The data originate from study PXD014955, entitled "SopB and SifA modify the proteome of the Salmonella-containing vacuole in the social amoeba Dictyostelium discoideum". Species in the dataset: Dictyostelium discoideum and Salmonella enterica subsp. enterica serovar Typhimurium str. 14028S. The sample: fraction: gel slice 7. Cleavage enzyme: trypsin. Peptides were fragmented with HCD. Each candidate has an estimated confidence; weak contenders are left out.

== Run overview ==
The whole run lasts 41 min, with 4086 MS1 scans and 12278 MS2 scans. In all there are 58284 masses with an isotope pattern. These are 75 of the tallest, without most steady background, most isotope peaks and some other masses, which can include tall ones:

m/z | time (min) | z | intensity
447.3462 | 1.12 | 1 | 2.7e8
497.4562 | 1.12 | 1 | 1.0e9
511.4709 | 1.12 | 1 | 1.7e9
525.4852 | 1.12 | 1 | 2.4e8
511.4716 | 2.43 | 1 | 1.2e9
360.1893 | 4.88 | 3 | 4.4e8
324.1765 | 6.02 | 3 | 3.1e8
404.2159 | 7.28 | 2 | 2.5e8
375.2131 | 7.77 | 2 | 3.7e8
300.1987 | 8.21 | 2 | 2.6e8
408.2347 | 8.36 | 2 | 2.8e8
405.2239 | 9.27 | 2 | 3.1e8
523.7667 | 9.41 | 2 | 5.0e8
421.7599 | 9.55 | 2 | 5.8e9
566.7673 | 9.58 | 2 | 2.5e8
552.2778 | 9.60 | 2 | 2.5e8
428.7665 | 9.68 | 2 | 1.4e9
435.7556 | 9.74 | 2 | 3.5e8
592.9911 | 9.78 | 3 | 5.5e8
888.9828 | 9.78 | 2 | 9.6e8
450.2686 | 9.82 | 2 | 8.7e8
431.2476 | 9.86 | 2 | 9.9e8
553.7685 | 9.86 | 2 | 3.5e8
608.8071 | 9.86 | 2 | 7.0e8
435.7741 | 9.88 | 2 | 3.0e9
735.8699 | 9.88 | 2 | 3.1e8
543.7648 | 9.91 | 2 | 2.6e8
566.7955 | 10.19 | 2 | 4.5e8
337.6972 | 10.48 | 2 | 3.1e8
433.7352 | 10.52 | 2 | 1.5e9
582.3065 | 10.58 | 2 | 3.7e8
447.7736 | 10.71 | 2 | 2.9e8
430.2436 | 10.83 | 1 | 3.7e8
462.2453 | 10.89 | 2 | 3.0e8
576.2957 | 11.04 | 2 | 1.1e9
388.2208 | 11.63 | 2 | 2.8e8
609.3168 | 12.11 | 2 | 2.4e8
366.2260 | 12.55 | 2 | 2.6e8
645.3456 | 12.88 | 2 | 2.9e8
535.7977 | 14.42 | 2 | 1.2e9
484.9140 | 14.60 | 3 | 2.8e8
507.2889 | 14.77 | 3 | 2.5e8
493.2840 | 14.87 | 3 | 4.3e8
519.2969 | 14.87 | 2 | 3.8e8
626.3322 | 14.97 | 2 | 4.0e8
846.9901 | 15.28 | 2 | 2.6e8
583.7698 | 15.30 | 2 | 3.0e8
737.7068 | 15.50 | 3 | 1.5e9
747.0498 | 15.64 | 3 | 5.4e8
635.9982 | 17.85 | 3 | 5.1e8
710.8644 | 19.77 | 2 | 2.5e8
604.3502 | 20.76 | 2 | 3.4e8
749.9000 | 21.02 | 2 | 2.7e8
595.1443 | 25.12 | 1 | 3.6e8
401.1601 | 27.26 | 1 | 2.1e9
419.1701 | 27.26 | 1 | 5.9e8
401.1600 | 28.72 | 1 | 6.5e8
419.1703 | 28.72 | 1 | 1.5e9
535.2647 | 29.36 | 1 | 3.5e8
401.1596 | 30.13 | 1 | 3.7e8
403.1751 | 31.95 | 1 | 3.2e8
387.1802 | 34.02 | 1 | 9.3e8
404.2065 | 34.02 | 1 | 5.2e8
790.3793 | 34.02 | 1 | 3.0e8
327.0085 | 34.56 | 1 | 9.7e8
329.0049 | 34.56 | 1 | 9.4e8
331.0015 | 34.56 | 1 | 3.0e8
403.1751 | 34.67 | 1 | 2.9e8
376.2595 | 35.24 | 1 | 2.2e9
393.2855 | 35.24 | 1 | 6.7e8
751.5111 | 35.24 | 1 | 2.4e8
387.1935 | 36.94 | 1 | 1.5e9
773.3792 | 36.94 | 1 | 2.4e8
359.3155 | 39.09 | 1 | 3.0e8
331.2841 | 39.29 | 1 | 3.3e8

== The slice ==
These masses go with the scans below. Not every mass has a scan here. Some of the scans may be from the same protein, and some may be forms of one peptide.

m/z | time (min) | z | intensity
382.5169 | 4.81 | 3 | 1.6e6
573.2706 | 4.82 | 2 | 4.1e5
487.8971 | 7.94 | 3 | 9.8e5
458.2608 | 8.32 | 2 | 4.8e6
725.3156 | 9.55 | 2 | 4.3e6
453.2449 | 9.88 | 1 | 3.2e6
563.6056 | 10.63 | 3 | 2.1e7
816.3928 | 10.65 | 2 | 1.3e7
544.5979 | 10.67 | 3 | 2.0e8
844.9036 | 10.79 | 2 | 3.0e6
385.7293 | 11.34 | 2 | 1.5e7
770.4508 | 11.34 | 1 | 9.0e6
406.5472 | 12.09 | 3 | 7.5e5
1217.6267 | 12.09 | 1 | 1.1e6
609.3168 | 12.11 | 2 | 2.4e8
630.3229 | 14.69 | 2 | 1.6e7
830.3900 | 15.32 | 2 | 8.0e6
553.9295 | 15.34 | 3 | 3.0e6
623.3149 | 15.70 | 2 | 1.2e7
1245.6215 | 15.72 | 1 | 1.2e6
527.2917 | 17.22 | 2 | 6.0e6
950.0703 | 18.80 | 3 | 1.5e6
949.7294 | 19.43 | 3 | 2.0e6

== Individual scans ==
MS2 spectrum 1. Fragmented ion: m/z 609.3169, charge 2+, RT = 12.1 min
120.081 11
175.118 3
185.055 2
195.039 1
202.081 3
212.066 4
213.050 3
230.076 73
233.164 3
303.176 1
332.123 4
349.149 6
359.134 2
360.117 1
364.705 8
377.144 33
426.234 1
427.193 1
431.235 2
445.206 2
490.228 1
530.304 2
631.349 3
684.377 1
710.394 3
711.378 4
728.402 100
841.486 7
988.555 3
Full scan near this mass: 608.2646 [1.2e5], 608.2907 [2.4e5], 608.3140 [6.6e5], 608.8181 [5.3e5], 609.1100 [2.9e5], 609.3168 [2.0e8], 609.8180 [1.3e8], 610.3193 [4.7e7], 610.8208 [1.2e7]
Match: DNFIPTVQQR
How sure: firm
Other contenders: none in contention
Protein: Probable malate dehydrogenase 2, mitochondrial (mdhB, Q54D04)
Fragment assignments: 728.40 -> y6, 230.08 -> b2, 377.14 -> b3, 120.08 -> Imm-F, 364.71 -> y6 2+, 841.49 -> y7, 349.15 -> a3, 711.38 -> y6-NH3, 212.07 -> b2-H2O, 213.05 -> b2-NH3, 202.08 -> a2, 631.35 -> y5, 175.12 -> y1, 710.39 -> y6-H2O, 988.56 -> y8, 431.24 -> y3, 359.13 -> b3-H2O, 530.30 -> y4, 426.23 -> int PTVQ, 303.18 -> y2, 490.23 -> b4, 360.12 -> b3-NH3

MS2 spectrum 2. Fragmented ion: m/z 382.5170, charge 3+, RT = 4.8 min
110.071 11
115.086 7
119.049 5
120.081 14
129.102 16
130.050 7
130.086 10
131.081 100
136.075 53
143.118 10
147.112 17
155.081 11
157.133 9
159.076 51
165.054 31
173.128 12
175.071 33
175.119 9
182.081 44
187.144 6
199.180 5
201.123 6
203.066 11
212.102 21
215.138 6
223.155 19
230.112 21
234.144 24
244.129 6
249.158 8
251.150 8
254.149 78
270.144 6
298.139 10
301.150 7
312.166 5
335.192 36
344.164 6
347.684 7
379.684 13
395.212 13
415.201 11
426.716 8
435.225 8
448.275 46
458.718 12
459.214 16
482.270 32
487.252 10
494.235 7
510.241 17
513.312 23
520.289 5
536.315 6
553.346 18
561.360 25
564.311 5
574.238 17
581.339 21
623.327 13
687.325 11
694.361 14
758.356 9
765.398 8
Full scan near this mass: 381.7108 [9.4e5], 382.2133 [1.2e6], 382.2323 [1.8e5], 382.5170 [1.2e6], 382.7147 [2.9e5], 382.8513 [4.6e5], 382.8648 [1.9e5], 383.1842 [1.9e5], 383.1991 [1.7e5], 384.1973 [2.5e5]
Match: SAASAAIDHM[+15.9949]R
How sure: firm
Other contenders: none in contention
Protein: Probable malate dehydrogenase 2, mitochondrial (mdhB, Q54D04)
Fragment assignments: 131.08 -> a2, 159.08 -> b2, 230.11 -> b3, 212.10 -> b3-H2O, 510.24 -> y4-CH4SO, 574.24 -> y4, 459.21 -> b6, 694.36 -> y6-CH4SO, 379.68 -> y6 2+, 623.33 -> y5-CH4SO, 395.21 -> y3-CH4SO, 458.72 -> y8 2+, 110.07 -> Imm-H, 415.20 -> y7 2+, 687.33 -> b8, 175.12 -> y1, 758.36 -> y6, 426.72 -> y8-CH4SO 2+, 765.40 -> y7-CH4SO, 494.24 -> y9 2+, 347.68 -> y6-CH4SO 2+, 301.15 -> int AASA, 344.16 -> y5 2+, 312.17 -> y5-CH4SO 2+

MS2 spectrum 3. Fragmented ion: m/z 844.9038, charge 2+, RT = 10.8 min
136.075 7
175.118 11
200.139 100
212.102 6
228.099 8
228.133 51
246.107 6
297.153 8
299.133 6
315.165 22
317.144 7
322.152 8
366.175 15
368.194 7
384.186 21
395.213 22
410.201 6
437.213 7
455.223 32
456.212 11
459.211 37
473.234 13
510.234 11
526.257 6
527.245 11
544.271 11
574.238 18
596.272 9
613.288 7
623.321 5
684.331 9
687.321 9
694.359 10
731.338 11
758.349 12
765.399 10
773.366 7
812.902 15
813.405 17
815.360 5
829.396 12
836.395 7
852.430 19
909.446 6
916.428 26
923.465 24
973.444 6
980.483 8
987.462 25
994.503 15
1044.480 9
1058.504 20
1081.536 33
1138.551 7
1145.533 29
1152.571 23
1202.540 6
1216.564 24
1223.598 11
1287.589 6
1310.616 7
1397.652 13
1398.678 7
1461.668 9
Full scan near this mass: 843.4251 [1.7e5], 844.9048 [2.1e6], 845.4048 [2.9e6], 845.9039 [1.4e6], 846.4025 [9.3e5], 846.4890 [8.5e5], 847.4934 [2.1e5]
Match: [+57.0215]-GLSSAASAASAAIDHM[+15.9949]R
How sure: tentative
Other contenders: none in contention
Protein: Probable malate dehydrogenase 2, mitochondrial (mdhB, Q54D04), if the peptide is right
Fragment assignments: 200.14 -> a2, 228.13 -> b2, 459.21 -> y3, 1081.54 -> y11-CH4SO, 455.22 -> b5-H2O, 1145.53 -> y11, 916.43 -> y8, 987.46 -> y9, 923.47 -> y9-CH4SO, 1216.56 -> y12, 1152.57 -> y12-CH4SO, 395.21 -> y3-CH4SO, 315.17 -> b3, 384.19 -> b4-H2O, 1058.50 -> y10, 852.43 -> y8-CH4SO, 574.24 -> y4, 813.41 -> prec-CH4SO 2+ isotope, 812.90 -> prec-CH4SO 2+, 994.50 -> y10-CH4SO, 366.18 -> int IDH, 473.23 -> b5, 829.40 -> y7, 175.12 -> y1, 544.27 -> b6, 731.34 -> y15 2+, 694.36 -> y6-CH4SO, 765.40 -> y7-CH4SO, 1461.67 -> y15, 687.32 -> y5, 684.33 -> b15 2+, 322.15 -> y2, 228.10 -> int SSA-H2O, 297.15 -> b3-H2O, 437.21 -> int AIDH, 836.40 -> prec-NH3 2+, 613.29 -> b7-H2O, 317.14 -> int SSAA, 526.26 -> b6-H2O, 246.11 -> int SSA, 623.32 -> y5-CH4SO

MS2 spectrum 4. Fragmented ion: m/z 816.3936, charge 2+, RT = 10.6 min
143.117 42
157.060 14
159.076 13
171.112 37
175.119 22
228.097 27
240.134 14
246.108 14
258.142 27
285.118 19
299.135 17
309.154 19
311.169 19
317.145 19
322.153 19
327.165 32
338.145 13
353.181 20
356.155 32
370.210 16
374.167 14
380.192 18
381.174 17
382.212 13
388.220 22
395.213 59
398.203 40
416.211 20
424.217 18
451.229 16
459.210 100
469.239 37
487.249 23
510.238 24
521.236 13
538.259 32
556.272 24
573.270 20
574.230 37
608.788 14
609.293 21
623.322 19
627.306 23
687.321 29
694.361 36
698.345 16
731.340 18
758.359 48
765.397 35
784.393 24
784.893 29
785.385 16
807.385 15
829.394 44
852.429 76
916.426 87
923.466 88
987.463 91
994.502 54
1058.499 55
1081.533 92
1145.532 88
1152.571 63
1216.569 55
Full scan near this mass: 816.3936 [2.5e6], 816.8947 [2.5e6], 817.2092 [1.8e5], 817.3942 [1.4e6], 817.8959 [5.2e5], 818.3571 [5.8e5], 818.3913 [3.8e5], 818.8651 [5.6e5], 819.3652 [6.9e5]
Match: GLSSAASAASAAIDHM[+15.9949]R
How sure: firm
Other contenders: none in contention
Protein: Probable malate dehydrogenase 2, mitochondrial (mdhB, Q54D04)
Fragment assignments: 459.21 -> y3, 1081.53 -> y11-CH4SO, 987.46 -> y9, 923.47 -> y9-CH4SO, 1145.53 -> y11, 916.43 -> y8, 852.43 -> y8-CH4SO, 1152.57 -> y12-CH4SO, 395.21 -> y3-CH4SO, 1058.50 -> y10, 1216.57 -> y12, 994.50 -> y10-CH4SO, 758.36 -> y6, 829.39 -> y7, 143.12 -> a2, 398.20 -> b5-H2O, 469.24 -> b6-H2O, 171.11 -> b2, 694.36 -> y6-CH4SO, 765.40 -> y7-CH4SO, 327.17 -> b4-H2O, 784.89 -> prec-CH4SO 2+ isotope, 687.32 -> y5, 258.14 -> b3, 228.10 -> int SSA-H2O, 784.39 -> prec-CH4SO 2+, 556.27 -> b7-H2O, 510.24 -> y4-CH4SO, 487.25 -> b6, 627.31 -> b8-H2O, 175.12 -> y1, 388.22 -> a5, 573.27 -> y11 2+, 416.21 -> b5, 322.15 -> y2, 317.15 -> int SSAA, 623.32 -> y5-CH4SO, 731.34 -> y15 2+, 698.35 -> b9-H2O, 807.39 -> prec-H2O 2+, 240.13 -> b3-H2O, 608.79 -> y12 2+, 246.11 -> int SSA, 159.08 -> int SA, 521.24 -> y10-NH3 2+

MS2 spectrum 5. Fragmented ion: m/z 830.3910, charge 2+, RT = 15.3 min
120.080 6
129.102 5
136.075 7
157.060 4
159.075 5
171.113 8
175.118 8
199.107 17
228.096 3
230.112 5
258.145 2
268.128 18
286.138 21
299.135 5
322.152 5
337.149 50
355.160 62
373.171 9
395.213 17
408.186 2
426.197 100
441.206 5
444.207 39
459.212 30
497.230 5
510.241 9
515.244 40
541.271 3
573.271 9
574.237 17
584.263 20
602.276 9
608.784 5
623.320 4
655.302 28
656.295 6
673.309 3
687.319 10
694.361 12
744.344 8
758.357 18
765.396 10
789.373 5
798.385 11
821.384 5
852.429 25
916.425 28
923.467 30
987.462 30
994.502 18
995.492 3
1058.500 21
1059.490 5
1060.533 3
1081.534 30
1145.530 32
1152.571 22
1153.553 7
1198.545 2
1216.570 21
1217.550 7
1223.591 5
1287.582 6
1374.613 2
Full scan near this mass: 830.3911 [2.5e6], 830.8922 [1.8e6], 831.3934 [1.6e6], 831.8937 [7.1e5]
Compared with scan 4, the neutral mass is about 27.99 Da heavier. Recurring here: scan 4's y6, y8, y9, y10, y11, y11 2+, y12 and y12 2+. Moved by the same mass: that scan's b2 to 199.11, b3 to 286.14, b5 to 444.21, b6 to 515.24.
Match: [+27.9949]-GLSSAASAASAAIDHM[+15.9949]R
How sure: good
Other contenders: none in contention
Protein: Probable malate dehydrogenase 2, mitochondrial (mdhB, Q54D04)
Fragment assignments: 426.20 -> b5-H2O, 355.16 -> b4-H2O, 515.24 -> b6, 444.21 -> b5, 1145.53 -> y11, 987.46 -> y9, 923.47 -> y9-CH4SO, 1081.53 -> y11-CH4SO, 459.21 -> y3, 916.43 -> y8, 655.30 -> b8-H2O, 852.43 -> y8-CH4SO, 1152.57 -> y12-CH4SO, 1058.50 -> y10, 1216.57 -> y12, 286.14 -> b3, 584.26 -> b7-H2O, 994.50 -> y10-CH4SO, 268.13 -> b3-H2O, 758.36 -> y6, 574.24 -> y4, 199.11 -> b2, 395.21 -> y3-CH4SO, 694.36 -> y6-CH4SO, 798.39 -> prec-CH4SO 2+, 765.40 -> y7-CH4SO, 687.32 -> y5, 573.27 -> y11 2+, 602.28 -> b7, 510.24 -> y4-CH4SO, 373.17 -> b4, 744.34 -> b9, 171.11 -> a2, 175.12 -> y1, 608.78 -> y12 2+, 322.15 -> y2, 497.23 -> b6-H2O, 230.11 -> int SAA, 159.08 -> int SA, 821.38 -> prec-H2O 2+, 623.32 -> y5-CH4SO, 673.31 -> b8, 541.27 -> y11-CH4SO 2+, 1198.55 -> y12-H2O, 258.15 -> a3

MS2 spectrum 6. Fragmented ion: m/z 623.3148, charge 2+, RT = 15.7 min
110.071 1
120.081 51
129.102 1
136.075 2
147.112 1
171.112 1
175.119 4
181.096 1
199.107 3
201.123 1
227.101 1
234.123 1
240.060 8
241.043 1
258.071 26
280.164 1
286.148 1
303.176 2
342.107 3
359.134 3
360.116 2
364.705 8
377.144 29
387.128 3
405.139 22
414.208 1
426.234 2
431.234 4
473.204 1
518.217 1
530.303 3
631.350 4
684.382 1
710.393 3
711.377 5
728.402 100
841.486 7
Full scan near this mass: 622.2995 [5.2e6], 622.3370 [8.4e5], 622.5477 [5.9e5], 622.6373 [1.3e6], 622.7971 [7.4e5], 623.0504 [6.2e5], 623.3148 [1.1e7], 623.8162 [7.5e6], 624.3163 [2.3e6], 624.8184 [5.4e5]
Against scan 1, the neutral mass is about 28.00 Da heavier. Shared peaks include that scan's y1, y2, y3, y4, y5, y6, y6 2+ and y7. Moved by the same mass: that scan's b2 to 258.07, b3 to 405.14, b4 to 518.22.
Match: [+27.9949]-DNFIPTVQQR
How sure: good
Other contenders: none in contention
Protein: Probable malate dehydrogenase 2, mitochondrial (mdhB, Q54D04)
Fragment assignments: 728.40 -> y6, 120.08 -> Imm-F, 377.14 -> a3, 258.07 -> b2, 405.14 -> b3, 240.06 -> b2-H2O, 364.71 -> y6 2+, 841.49 -> y7, 711.38 -> y6-NH3, 175.12 -> y1, 431.23 -> y3, 631.35 -> y5, 199.11 -> int PT, 710.39 -> y6-H2O, 387.13 -> b3-H2O, 530.30 -> y4, 426.23 -> int PTVQ, 303.18 -> y2, 181.10 -> int PT-H2O, 201.12 -> int TV, 171.11 -> int PT-CO, 414.21 -> y3-NH3, 518.22 -> b4, 241.04 -> b2-NH3, 286.15 -> y2-NH3

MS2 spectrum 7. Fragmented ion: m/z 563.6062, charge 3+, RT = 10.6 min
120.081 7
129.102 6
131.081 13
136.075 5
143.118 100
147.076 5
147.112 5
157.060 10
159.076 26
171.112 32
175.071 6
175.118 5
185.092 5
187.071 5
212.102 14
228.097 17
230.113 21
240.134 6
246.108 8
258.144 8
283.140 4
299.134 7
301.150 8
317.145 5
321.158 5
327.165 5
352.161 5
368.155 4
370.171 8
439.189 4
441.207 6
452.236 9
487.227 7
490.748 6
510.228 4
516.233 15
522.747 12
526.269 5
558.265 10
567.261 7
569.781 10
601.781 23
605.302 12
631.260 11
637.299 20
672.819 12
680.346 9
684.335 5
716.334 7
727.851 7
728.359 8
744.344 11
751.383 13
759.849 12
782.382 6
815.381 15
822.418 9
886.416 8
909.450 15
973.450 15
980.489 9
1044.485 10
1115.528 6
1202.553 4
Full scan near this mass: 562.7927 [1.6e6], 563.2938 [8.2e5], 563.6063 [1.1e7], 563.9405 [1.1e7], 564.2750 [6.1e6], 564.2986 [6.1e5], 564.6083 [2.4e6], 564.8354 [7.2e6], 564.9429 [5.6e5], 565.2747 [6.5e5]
Compared with scan 4, the neutral mass is about 57.02 Da heavier. Recurring here: scan 4's b2, b3 and y1. Moved by the same mass: scan 4's y3 to 516.23, y5 to 744.34, y6 to 815.38, y7 to 886.42, y8 to 973.45.
Match: GLSSAASAASAAIDH[+57.0215]M[+15.9949]R
How sure: fair
Other contenders: none in contention
Protein: Probable malate dehydrogenase 2, mitochondrial (mdhB, Q54D04), if the peptide is right
Fragment assignments: 143.12 -> a2, 171.11 -> b2, 159.08 -> int SA, 601.78 -> y11 2+, 230.11 -> int SAA, 637.30 -> y12 2+, 228.10 -> int SSA-H2O, 973.45 -> y8, 909.45 -> y8-CH4SO, 516.23 -> y3, 815.38 -> y6, 212.10 -> int SAA-H2O, 751.38 -> y6-CH4SO, 131.08 -> int SA-CO, 759.85 -> y15 2+, 522.75 -> y9 2+, 605.30 -> y12-CH4SO 2+, 672.82 -> y13 2+, 631.26 -> y4, 744.34 -> y5, 558.27 -> y10 2+, 569.78 -> y11-CH4SO 2+, 157.06 -> int SS-H2O, 1044.49 -> y9, 680.35 -> y5-CH4SO, 452.24 -> y3-CH4SO, 822.42 -> y7-CH4SO, 980.49 -> y9-CH4SO, 246.11 -> int SSA, 886.42 -> y7, 258.14 -> b3, 728.36 -> y15-CH4SO 2+ isotope, 301.15 -> int AASA, 487.23 -> y8 2+, 716.33 -> y14 2+, 727.85 -> y15-CH4SO 2+, 567.26 -> y4-CH4SO, 175.07 -> int SS, 1115.53 -> y10, 240.13 -> b3-H2O, 490.75 -> y9-CH4SO 2+, 317.15 -> int SSAA, 526.27 -> y10-CH4SO 2+, 327.17 -> b4-H2O, 147.08 -> int SS-CO, 684.34 -> b15 2+, 175.12 -> y1, 1202.55 -> y11

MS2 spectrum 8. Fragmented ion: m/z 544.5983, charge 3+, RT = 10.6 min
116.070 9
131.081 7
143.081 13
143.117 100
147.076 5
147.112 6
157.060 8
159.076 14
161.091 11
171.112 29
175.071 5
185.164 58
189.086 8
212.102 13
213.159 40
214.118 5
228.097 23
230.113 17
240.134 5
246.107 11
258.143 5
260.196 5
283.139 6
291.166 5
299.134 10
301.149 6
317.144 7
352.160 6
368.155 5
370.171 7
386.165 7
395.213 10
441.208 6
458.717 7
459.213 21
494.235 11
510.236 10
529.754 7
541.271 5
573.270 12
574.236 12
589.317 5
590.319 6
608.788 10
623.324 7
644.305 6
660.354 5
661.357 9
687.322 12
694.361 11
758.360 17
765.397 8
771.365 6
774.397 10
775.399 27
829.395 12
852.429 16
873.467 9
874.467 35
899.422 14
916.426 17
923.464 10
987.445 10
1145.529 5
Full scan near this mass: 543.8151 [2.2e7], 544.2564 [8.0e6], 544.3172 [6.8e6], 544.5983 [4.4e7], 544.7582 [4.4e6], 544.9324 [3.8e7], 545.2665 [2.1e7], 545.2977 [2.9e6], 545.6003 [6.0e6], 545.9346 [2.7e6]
Same neutral mass as scan 4, in a different charge state and at about the same time. The peaks in common include that scan's y3, y5, y6, y7, y8, y11, y11 2+ and y12 2+.
Match: GLSSAASAASAAIDHM[+15.9949]R
How sure: firm
Other contenders: none in contention
Protein: Probable malate dehydrogenase 2, mitochondrial (mdhB, Q54D04)
Fragment assignments: 143.12 -> a2, 171.11 -> b2, 228.10 -> int SSA-H2O, 459.21 -> y3, 916.43 -> y8, 758.36 -> y6, 230.11 -> y3 2+, 852.43 -> y8-CH4SO, 574.24 -> y4, 687.32 -> y5, 829.40 -> y7, 573.27 -> y11 2+, 694.36 -> y6-CH4SO, 246.11 -> int SSA, 494.24 -> y9 2+, 510.24 -> y4-CH4SO, 608.79 -> y12 2+, 923.46 -> y9-CH4SO, 395.21 -> y3-CH4SO, 765.40 -> y7-CH4SO, 623.32 -> y5-CH4SO, 529.75 -> y10 2+, 458.72 -> y8 2+, 317.14 -> int SSAA, 644.31 -> y13 2+, 301.15 -> int AASA, 258.14 -> b3, 240.13 -> b3-H2O, 541.27 -> y11-CH4SO 2+, 1145.53 -> y11

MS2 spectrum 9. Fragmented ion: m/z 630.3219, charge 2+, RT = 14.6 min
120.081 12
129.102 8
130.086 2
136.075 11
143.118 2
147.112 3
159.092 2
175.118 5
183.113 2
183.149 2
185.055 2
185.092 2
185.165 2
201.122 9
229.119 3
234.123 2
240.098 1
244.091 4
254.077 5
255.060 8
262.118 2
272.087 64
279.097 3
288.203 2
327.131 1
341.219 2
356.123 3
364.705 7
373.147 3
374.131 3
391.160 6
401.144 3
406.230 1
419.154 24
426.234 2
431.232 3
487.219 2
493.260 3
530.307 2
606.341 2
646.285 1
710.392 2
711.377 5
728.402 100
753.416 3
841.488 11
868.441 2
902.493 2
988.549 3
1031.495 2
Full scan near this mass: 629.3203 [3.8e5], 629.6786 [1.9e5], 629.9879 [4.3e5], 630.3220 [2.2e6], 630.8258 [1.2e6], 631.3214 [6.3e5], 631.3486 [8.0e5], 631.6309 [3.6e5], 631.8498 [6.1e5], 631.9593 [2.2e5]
Relative to scan 1, the neutral mass is about 42.01 Da heavier. Shared peaks include that scan's y1, y3, y4, y6, y6 2+, y7 and y8. Shifted by that mass: that scan's b2 to 272.09, b3 to 419.15.
Match: [+42.0106]-DNFIPTVQQR
How sure: fair
Other contenders: none in contention
Protein: Probable malate dehydrogenase 2, mitochondrial (mdhB, Q54D04), if the peptide is right
Fragment assignments: 728.40 -> y6, 272.09 -> b2, 419.15 -> b3, 120.08 -> Imm-F, 841.49 -> y7, 201.12 -> int TV, 255.06 -> b2-NH3, 364.71 -> y6 2+, 391.16 -> a3, 175.12 -> y1, 711.38 -> y6-NH3, 254.08 -> b2-H2O, 244.09 -> a2, 431.23 -> y3, 401.14 -> b3-H2O, 988.55 -> y8, 183.11 -> int TV-H2O, 710.39 -> y6-H2O, 234.12 -> int NF-CO, 426.23 -> int PTVQ, 530.31 -> y4, 262.12 -> int NF

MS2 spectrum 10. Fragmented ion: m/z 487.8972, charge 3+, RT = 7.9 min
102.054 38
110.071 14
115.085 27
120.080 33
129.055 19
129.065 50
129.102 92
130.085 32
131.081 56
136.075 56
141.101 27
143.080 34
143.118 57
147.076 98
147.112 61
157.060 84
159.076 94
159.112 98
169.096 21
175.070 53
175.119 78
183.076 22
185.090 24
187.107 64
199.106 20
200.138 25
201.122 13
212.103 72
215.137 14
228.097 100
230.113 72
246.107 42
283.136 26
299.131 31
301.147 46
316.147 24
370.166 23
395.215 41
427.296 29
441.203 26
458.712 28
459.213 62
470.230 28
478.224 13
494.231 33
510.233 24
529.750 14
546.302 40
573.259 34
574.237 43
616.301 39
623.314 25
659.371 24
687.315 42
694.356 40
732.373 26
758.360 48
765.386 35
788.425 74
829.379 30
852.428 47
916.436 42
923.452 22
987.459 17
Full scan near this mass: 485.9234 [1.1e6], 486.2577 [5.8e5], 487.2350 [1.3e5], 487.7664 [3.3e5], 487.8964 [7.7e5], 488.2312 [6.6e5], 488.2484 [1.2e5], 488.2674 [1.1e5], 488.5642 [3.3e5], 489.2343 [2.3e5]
Compared with scan 4, the neutral mass is about 170.10 Da lighter. Recurring here: scan 4's y1, y3, y5, y6, y7, y8, y9 and y11 2+. Shifted by that mass: scan 4's b5 to 246.11 (b3 here).
Match: SSAASAASAAIDHM[+15.9949]R
How sure: firm
Other contenders: none in contention
Protein: Probable malate dehydrogenase 2, mitochondrial (mdhB, Q54D04)
Fragment assignments: 228.10 -> b3-H2O, 147.08 -> a2, 157.06 -> b2-H2O, 175.12 -> y1, 230.11 -> y3 2+, 459.21 -> y3, 175.07 -> b2, 758.36 -> y6, 852.43 -> y8-CH4SO, 301.15 -> int AASA, 574.24 -> y4, 246.11 -> b3, 916.44 -> y8, 687.32 -> y5, 395.22 -> y3-CH4SO, 694.36 -> y6-CH4SO, 573.26 -> y11 2+, 494.23 -> y9 2+, 299.13 -> b4-H2O, 829.38 -> y7, 458.71 -> y8 2+, 441.20 -> y3-H2O, 987.46 -> y9, 110.07 -> Imm-H, 529.75 -> y10 2+

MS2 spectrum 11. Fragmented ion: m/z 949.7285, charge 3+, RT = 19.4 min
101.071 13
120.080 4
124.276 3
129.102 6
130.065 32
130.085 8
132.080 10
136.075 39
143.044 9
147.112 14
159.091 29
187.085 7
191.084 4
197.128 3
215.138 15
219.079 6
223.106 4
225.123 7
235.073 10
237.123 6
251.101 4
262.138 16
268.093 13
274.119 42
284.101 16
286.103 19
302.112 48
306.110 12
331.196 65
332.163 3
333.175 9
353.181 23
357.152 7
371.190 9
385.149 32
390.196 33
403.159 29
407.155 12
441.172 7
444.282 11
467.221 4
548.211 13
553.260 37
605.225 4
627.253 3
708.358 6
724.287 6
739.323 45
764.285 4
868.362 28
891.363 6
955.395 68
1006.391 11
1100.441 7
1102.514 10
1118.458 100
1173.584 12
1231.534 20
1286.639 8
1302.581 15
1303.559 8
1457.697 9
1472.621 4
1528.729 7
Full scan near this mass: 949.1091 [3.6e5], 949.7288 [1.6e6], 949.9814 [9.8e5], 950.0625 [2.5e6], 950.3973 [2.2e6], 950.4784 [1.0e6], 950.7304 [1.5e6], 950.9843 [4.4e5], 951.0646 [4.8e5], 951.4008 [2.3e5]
Match: DWTYGTN[+0.9840]GQWTSM[+15.9949]AIYSEGEYGADK
How sure: fair
Other contenders: DWTYGTNGQ[+0.9840]WTSM[+15.9949]AIYSEGEYGADK (speculative)
Protein: Probable malate dehydrogenase 2, mitochondrial (mdhB, Q54D04)
Fragment assignments, assuming the first: 1118.46 -> y10, 955.40 -> y9, 302.11 -> b2, 739.32 -> y7, 274.12 -> a2, 136.08 -> Imm-Y, 553.26 -> y5, 390.20 -> y4, 385.15 -> b3-H2O, 159.09 -> Imm-W, 403.16 -> b3, 868.36 -> y8, 1231.53 -> y11, 262.14 -> y2, 284.10 -> b2-H2O, 1302.58 -> y12, 147.11 -> y1, 548.21 -> b4-H2O, 101.07 -> Imm-Q, 407.16 -> int TSM[+15.9949]A, 306.11 -> int SM[+15.9949]A, 1006.39 -> b9-H2O, 235.07 -> int SM[+15.9949], 333.18 -> y3, 130.09 -> y1-NH3, 1100.44 -> y10-H2O, 219.08 -> int M[+15.9949]A, 724.29 -> b6, 129.10 -> y1-H2O, 191.08 -> int M[+15.9949]A-CO, 223.11 -> int YS-CO, 251.10 -> int YS, 332.16 -> int M[+15.9949]AI

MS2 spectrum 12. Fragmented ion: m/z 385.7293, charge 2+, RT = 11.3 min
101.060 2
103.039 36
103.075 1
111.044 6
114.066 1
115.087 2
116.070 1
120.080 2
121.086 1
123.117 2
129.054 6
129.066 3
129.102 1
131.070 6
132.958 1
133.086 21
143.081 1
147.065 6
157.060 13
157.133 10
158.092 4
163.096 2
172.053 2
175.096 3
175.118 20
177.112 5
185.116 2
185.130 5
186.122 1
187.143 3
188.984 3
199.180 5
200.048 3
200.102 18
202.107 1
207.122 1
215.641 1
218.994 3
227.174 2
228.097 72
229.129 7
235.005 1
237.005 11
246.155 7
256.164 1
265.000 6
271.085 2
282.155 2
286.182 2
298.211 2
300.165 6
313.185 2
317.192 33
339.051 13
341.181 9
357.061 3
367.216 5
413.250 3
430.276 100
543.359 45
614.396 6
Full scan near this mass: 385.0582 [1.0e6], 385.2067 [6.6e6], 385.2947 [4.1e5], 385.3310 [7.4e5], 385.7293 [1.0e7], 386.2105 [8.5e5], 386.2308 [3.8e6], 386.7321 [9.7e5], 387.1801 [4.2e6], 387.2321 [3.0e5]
Match: [+27.9949]-GAAIIAAR
How sure: good
Other contenders: none in contention
Protein: Probable malate dehydrogenase 2, mitochondrial (mdhB, Q54D04)
Fragment assignments: 430.28 -> y4, 228.10 -> b3, 543.36 -> y5, 317.19 -> y3, 175.12 -> y1, 200.10 -> a3, 157.06 -> b2, 157.13 -> int AI-CO, 341.18 -> b4, 246.16 -> y2, 229.13 -> y2-NH3, 614.40 -> y6, 300.17 -> y3-NH3, 199.18 -> int II-CO, 185.13 -> int AI, 158.09 -> y1-NH3, 413.25 -> y4-NH3, 129.07 -> a2, 227.17 -> int II, 313.19 -> a4, 115.09 -> int AA-CO, 298.21 -> int AII, 256.16 -> int AAI, 215.64 -> y4 2+, 143.08 -> int AA

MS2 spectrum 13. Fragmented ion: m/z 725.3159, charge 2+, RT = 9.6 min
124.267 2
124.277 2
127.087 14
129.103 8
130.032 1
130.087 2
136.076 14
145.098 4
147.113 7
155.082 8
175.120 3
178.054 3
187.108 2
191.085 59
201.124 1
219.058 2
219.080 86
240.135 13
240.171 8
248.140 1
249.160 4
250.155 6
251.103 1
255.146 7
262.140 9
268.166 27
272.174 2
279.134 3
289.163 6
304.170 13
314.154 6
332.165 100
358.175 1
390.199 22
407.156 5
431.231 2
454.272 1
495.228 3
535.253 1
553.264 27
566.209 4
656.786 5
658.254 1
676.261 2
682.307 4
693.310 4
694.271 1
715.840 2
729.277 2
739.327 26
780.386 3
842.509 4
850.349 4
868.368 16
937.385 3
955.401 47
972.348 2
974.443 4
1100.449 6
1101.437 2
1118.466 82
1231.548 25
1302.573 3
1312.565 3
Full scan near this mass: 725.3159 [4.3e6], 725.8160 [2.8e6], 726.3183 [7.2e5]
Match: M[+15.9949]AIYSEGEYGADK
How sure: firm
Other contenders: none in contention
Protein: Probable malate dehydrogenase 2, mitochondrial (mdhB, Q54D04)
Fragment assignments: 332.17 -> b3, 219.08 -> b2, 1118.47 -> y10, 191.09 -> a2, 955.40 -> y9, 553.26 -> y5, 268.17 -> b3-CH4SO, 739.33 -> y7, 1231.55 -> y11, 390.20 -> y4, 868.37 -> y8, 136.08 -> Imm-Y, 304.17 -> a3, 262.14 -> y2, 129.10 -> y1-H2O, 155.08 -> b2-CH4SO, 147.11 -> y1, 314.15 -> b3-H2O, 1100.45 -> y10-H2O, 407.16 -> int GEYG, 682.31 -> y6, 495.23 -> b4, 937.39 -> y9-H2O, 130.09 -> y1-NH3, 1101.44 -> y10-NH3, 431.23 -> b4-CH4SO, 251.10 -> int YS, 535.25 -> y5-H2O

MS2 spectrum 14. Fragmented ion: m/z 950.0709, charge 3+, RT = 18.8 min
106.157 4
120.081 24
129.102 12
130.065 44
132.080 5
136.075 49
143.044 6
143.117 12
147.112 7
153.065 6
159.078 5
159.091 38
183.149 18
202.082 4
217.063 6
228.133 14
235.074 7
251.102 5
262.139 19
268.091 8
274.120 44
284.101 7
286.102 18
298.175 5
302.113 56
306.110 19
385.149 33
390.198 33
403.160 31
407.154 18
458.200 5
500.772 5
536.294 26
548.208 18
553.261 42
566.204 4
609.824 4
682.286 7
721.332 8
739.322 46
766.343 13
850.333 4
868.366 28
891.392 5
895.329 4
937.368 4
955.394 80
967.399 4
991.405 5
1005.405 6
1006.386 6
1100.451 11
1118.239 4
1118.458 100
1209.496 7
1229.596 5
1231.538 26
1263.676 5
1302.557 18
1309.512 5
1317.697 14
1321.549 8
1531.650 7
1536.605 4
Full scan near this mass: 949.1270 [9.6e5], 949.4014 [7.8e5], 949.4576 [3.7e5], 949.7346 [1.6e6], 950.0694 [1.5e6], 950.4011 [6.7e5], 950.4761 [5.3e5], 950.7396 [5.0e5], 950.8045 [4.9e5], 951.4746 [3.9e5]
Match: DWTYGTNGQWTSM[+15.9949]AIYSEGEYGADK with an M+2 precursor
How sure: firm
Other contenders: none in contention
Protein: Probable malate dehydrogenase 2, mitochondrial (mdhB, Q54D04)
Fragment assignments: 1118.46 -> y10, 955.39 -> y9, 302.11 -> b2, 136.08 -> Imm-Y, 739.32 -> y7, 274.12 -> a2, 553.26 -> y5, 159.09 -> Imm-W, 385.15 -> b3-H2O, 390.20 -> y4, 403.16 -> b3, 868.37 -> y8, 1231.54 -> y11, 306.11 -> int SM[+15.9949]A, 262.14 -> y2, 548.21 -> b4-H2O, 407.15 -> int GEYG, 129.10 -> y1-H2O, 1100.45 -> y10-H2O, 147.11 -> y1, 1209.50 -> b10, 235.07 -> int SM[+15.9949], 284.10 -> b2-H2O, 1006.39 -> b9-NH3, 1005.41 -> b9-H2O, 217.06 -> int SM[+15.9949]-H2O, 251.10 -> int YS

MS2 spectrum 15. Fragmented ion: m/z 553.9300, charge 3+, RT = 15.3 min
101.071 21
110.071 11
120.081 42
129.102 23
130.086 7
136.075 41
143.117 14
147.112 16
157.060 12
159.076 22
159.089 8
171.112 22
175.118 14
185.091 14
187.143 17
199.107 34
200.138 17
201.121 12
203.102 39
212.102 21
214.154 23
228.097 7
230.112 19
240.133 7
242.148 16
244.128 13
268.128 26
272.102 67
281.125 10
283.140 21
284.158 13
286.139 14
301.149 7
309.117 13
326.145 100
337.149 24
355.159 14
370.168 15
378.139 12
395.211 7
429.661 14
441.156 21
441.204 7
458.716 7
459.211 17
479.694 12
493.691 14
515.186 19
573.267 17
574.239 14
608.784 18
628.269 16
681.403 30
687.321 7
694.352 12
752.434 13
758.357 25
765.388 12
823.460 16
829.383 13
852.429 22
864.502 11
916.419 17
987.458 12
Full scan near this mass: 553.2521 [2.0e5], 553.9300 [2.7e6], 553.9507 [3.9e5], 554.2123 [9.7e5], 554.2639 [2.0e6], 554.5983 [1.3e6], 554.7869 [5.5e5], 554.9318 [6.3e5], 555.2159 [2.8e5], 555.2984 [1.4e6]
The same neutral mass as scan 5, at another charge and at about the same time. Shared peaks include that scan's y3, y4, y5, y6, y8, y9, y11 2+ and y12 2+.
Match: [+27.9949]-GLSSAASAASAAIDHM[+15.9949]R
How sure: fair
Other contenders: GLS[+27.9949]SAASAASAAIDHM[+15.9949]R (speculative); GLSS[+27.9949]AASAASAAIDHM[+15.9949]R (speculative)
Protein: Probable malate dehydrogenase 2, mitochondrial (mdhB, Q54D04)
Fragment assignments, assuming the first: 199.11 -> b2, 268.13 -> b3-H2O, 758.36 -> y6, 171.11 -> a2, 852.43 -> y8-CH4SO, 230.11 -> y3 2+, 608.78 -> y12 2+, 916.42 -> y8, 573.27 -> y11 2+, 459.21 -> y3, 175.12 -> y1, 574.24 -> y4, 286.14 -> b3, 355.16 -> b4-H2O, 829.38 -> y7, 987.46 -> y9, 110.07 -> Imm-H, 395.21 -> y3-CH4SO, 687.32 -> y5, 458.72 -> y8 2+, 301.15 -> int AASA

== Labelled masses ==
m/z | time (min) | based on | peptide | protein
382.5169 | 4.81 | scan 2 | SAASAAIDHM[+15.9949]R | mdhB
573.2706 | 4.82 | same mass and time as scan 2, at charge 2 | SAASAAIDHM[+15.9949]R | mdhB
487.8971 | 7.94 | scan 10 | SSAASAASAAIDHM[+15.9949]R | mdhB
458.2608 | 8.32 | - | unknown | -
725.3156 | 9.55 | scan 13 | M[+15.9949]AIYSEGEYGADK | mdhB
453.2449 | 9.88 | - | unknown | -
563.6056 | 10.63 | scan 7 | GLSSAASAASAAIDH[+57.0215]M[+15.9949]R (uncertain) | mdhB, if the peptide is right
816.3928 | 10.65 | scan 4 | GLSSAASAASAAIDHM[+15.9949]R | mdhB
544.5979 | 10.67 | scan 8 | GLSSAASAASAAIDHM[+15.9949]R | mdhB
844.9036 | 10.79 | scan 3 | [+57.0215]-GLSSAASAASAAIDHM[+15.9949]R (uncertain) | mdhB, if the peptide is right
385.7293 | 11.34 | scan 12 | [+27.9949]-GAAIIAAR | mdhB
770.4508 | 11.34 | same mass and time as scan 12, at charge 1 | [+27.9949]-GAAIIAAR | mdhB
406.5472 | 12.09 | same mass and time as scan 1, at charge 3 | DNFIPTVQQR | mdhB
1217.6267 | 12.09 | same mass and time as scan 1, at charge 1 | DNFIPTVQQR | mdhB
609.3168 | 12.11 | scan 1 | DNFIPTVQQR | mdhB
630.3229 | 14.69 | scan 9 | [+42.0106]-DNFIPTVQQR (uncertain) | mdhB, if the peptide is right
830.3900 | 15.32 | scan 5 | [+27.9949]-GLSSAASAASAAIDHM[+15.9949]R | mdhB
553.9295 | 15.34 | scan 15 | [+27.9949]-GLSSAASAASAAIDHM[+15.9949]R (site uncertain) | mdhB
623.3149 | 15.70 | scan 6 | [+27.9949]-DNFIPTVQQR | mdhB
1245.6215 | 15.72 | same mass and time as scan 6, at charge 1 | [+27.9949]-DNFIPTVQQR | mdhB
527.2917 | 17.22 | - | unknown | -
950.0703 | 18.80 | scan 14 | DWTYGTNGQWTSM[+15.9949]AIYSEGEYGADK with an M+2 precursor | mdhB
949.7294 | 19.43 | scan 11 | DWTYGTN[+0.9840]GQWTSM[+15.9949]AIYSEGEYGADK (uncertain) | mdhB

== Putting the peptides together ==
- Scans 1, 2, 4, 5, 6, 8, 10, 11, 12, 13, 14 and 15: 7 peptides of Probable malate dehydrogenase 2, mitochondrial (mdhB, Q54D04). These scans cover residues 238-297 of its 348 residues. Scans 3, 7 and 9 may belong here too.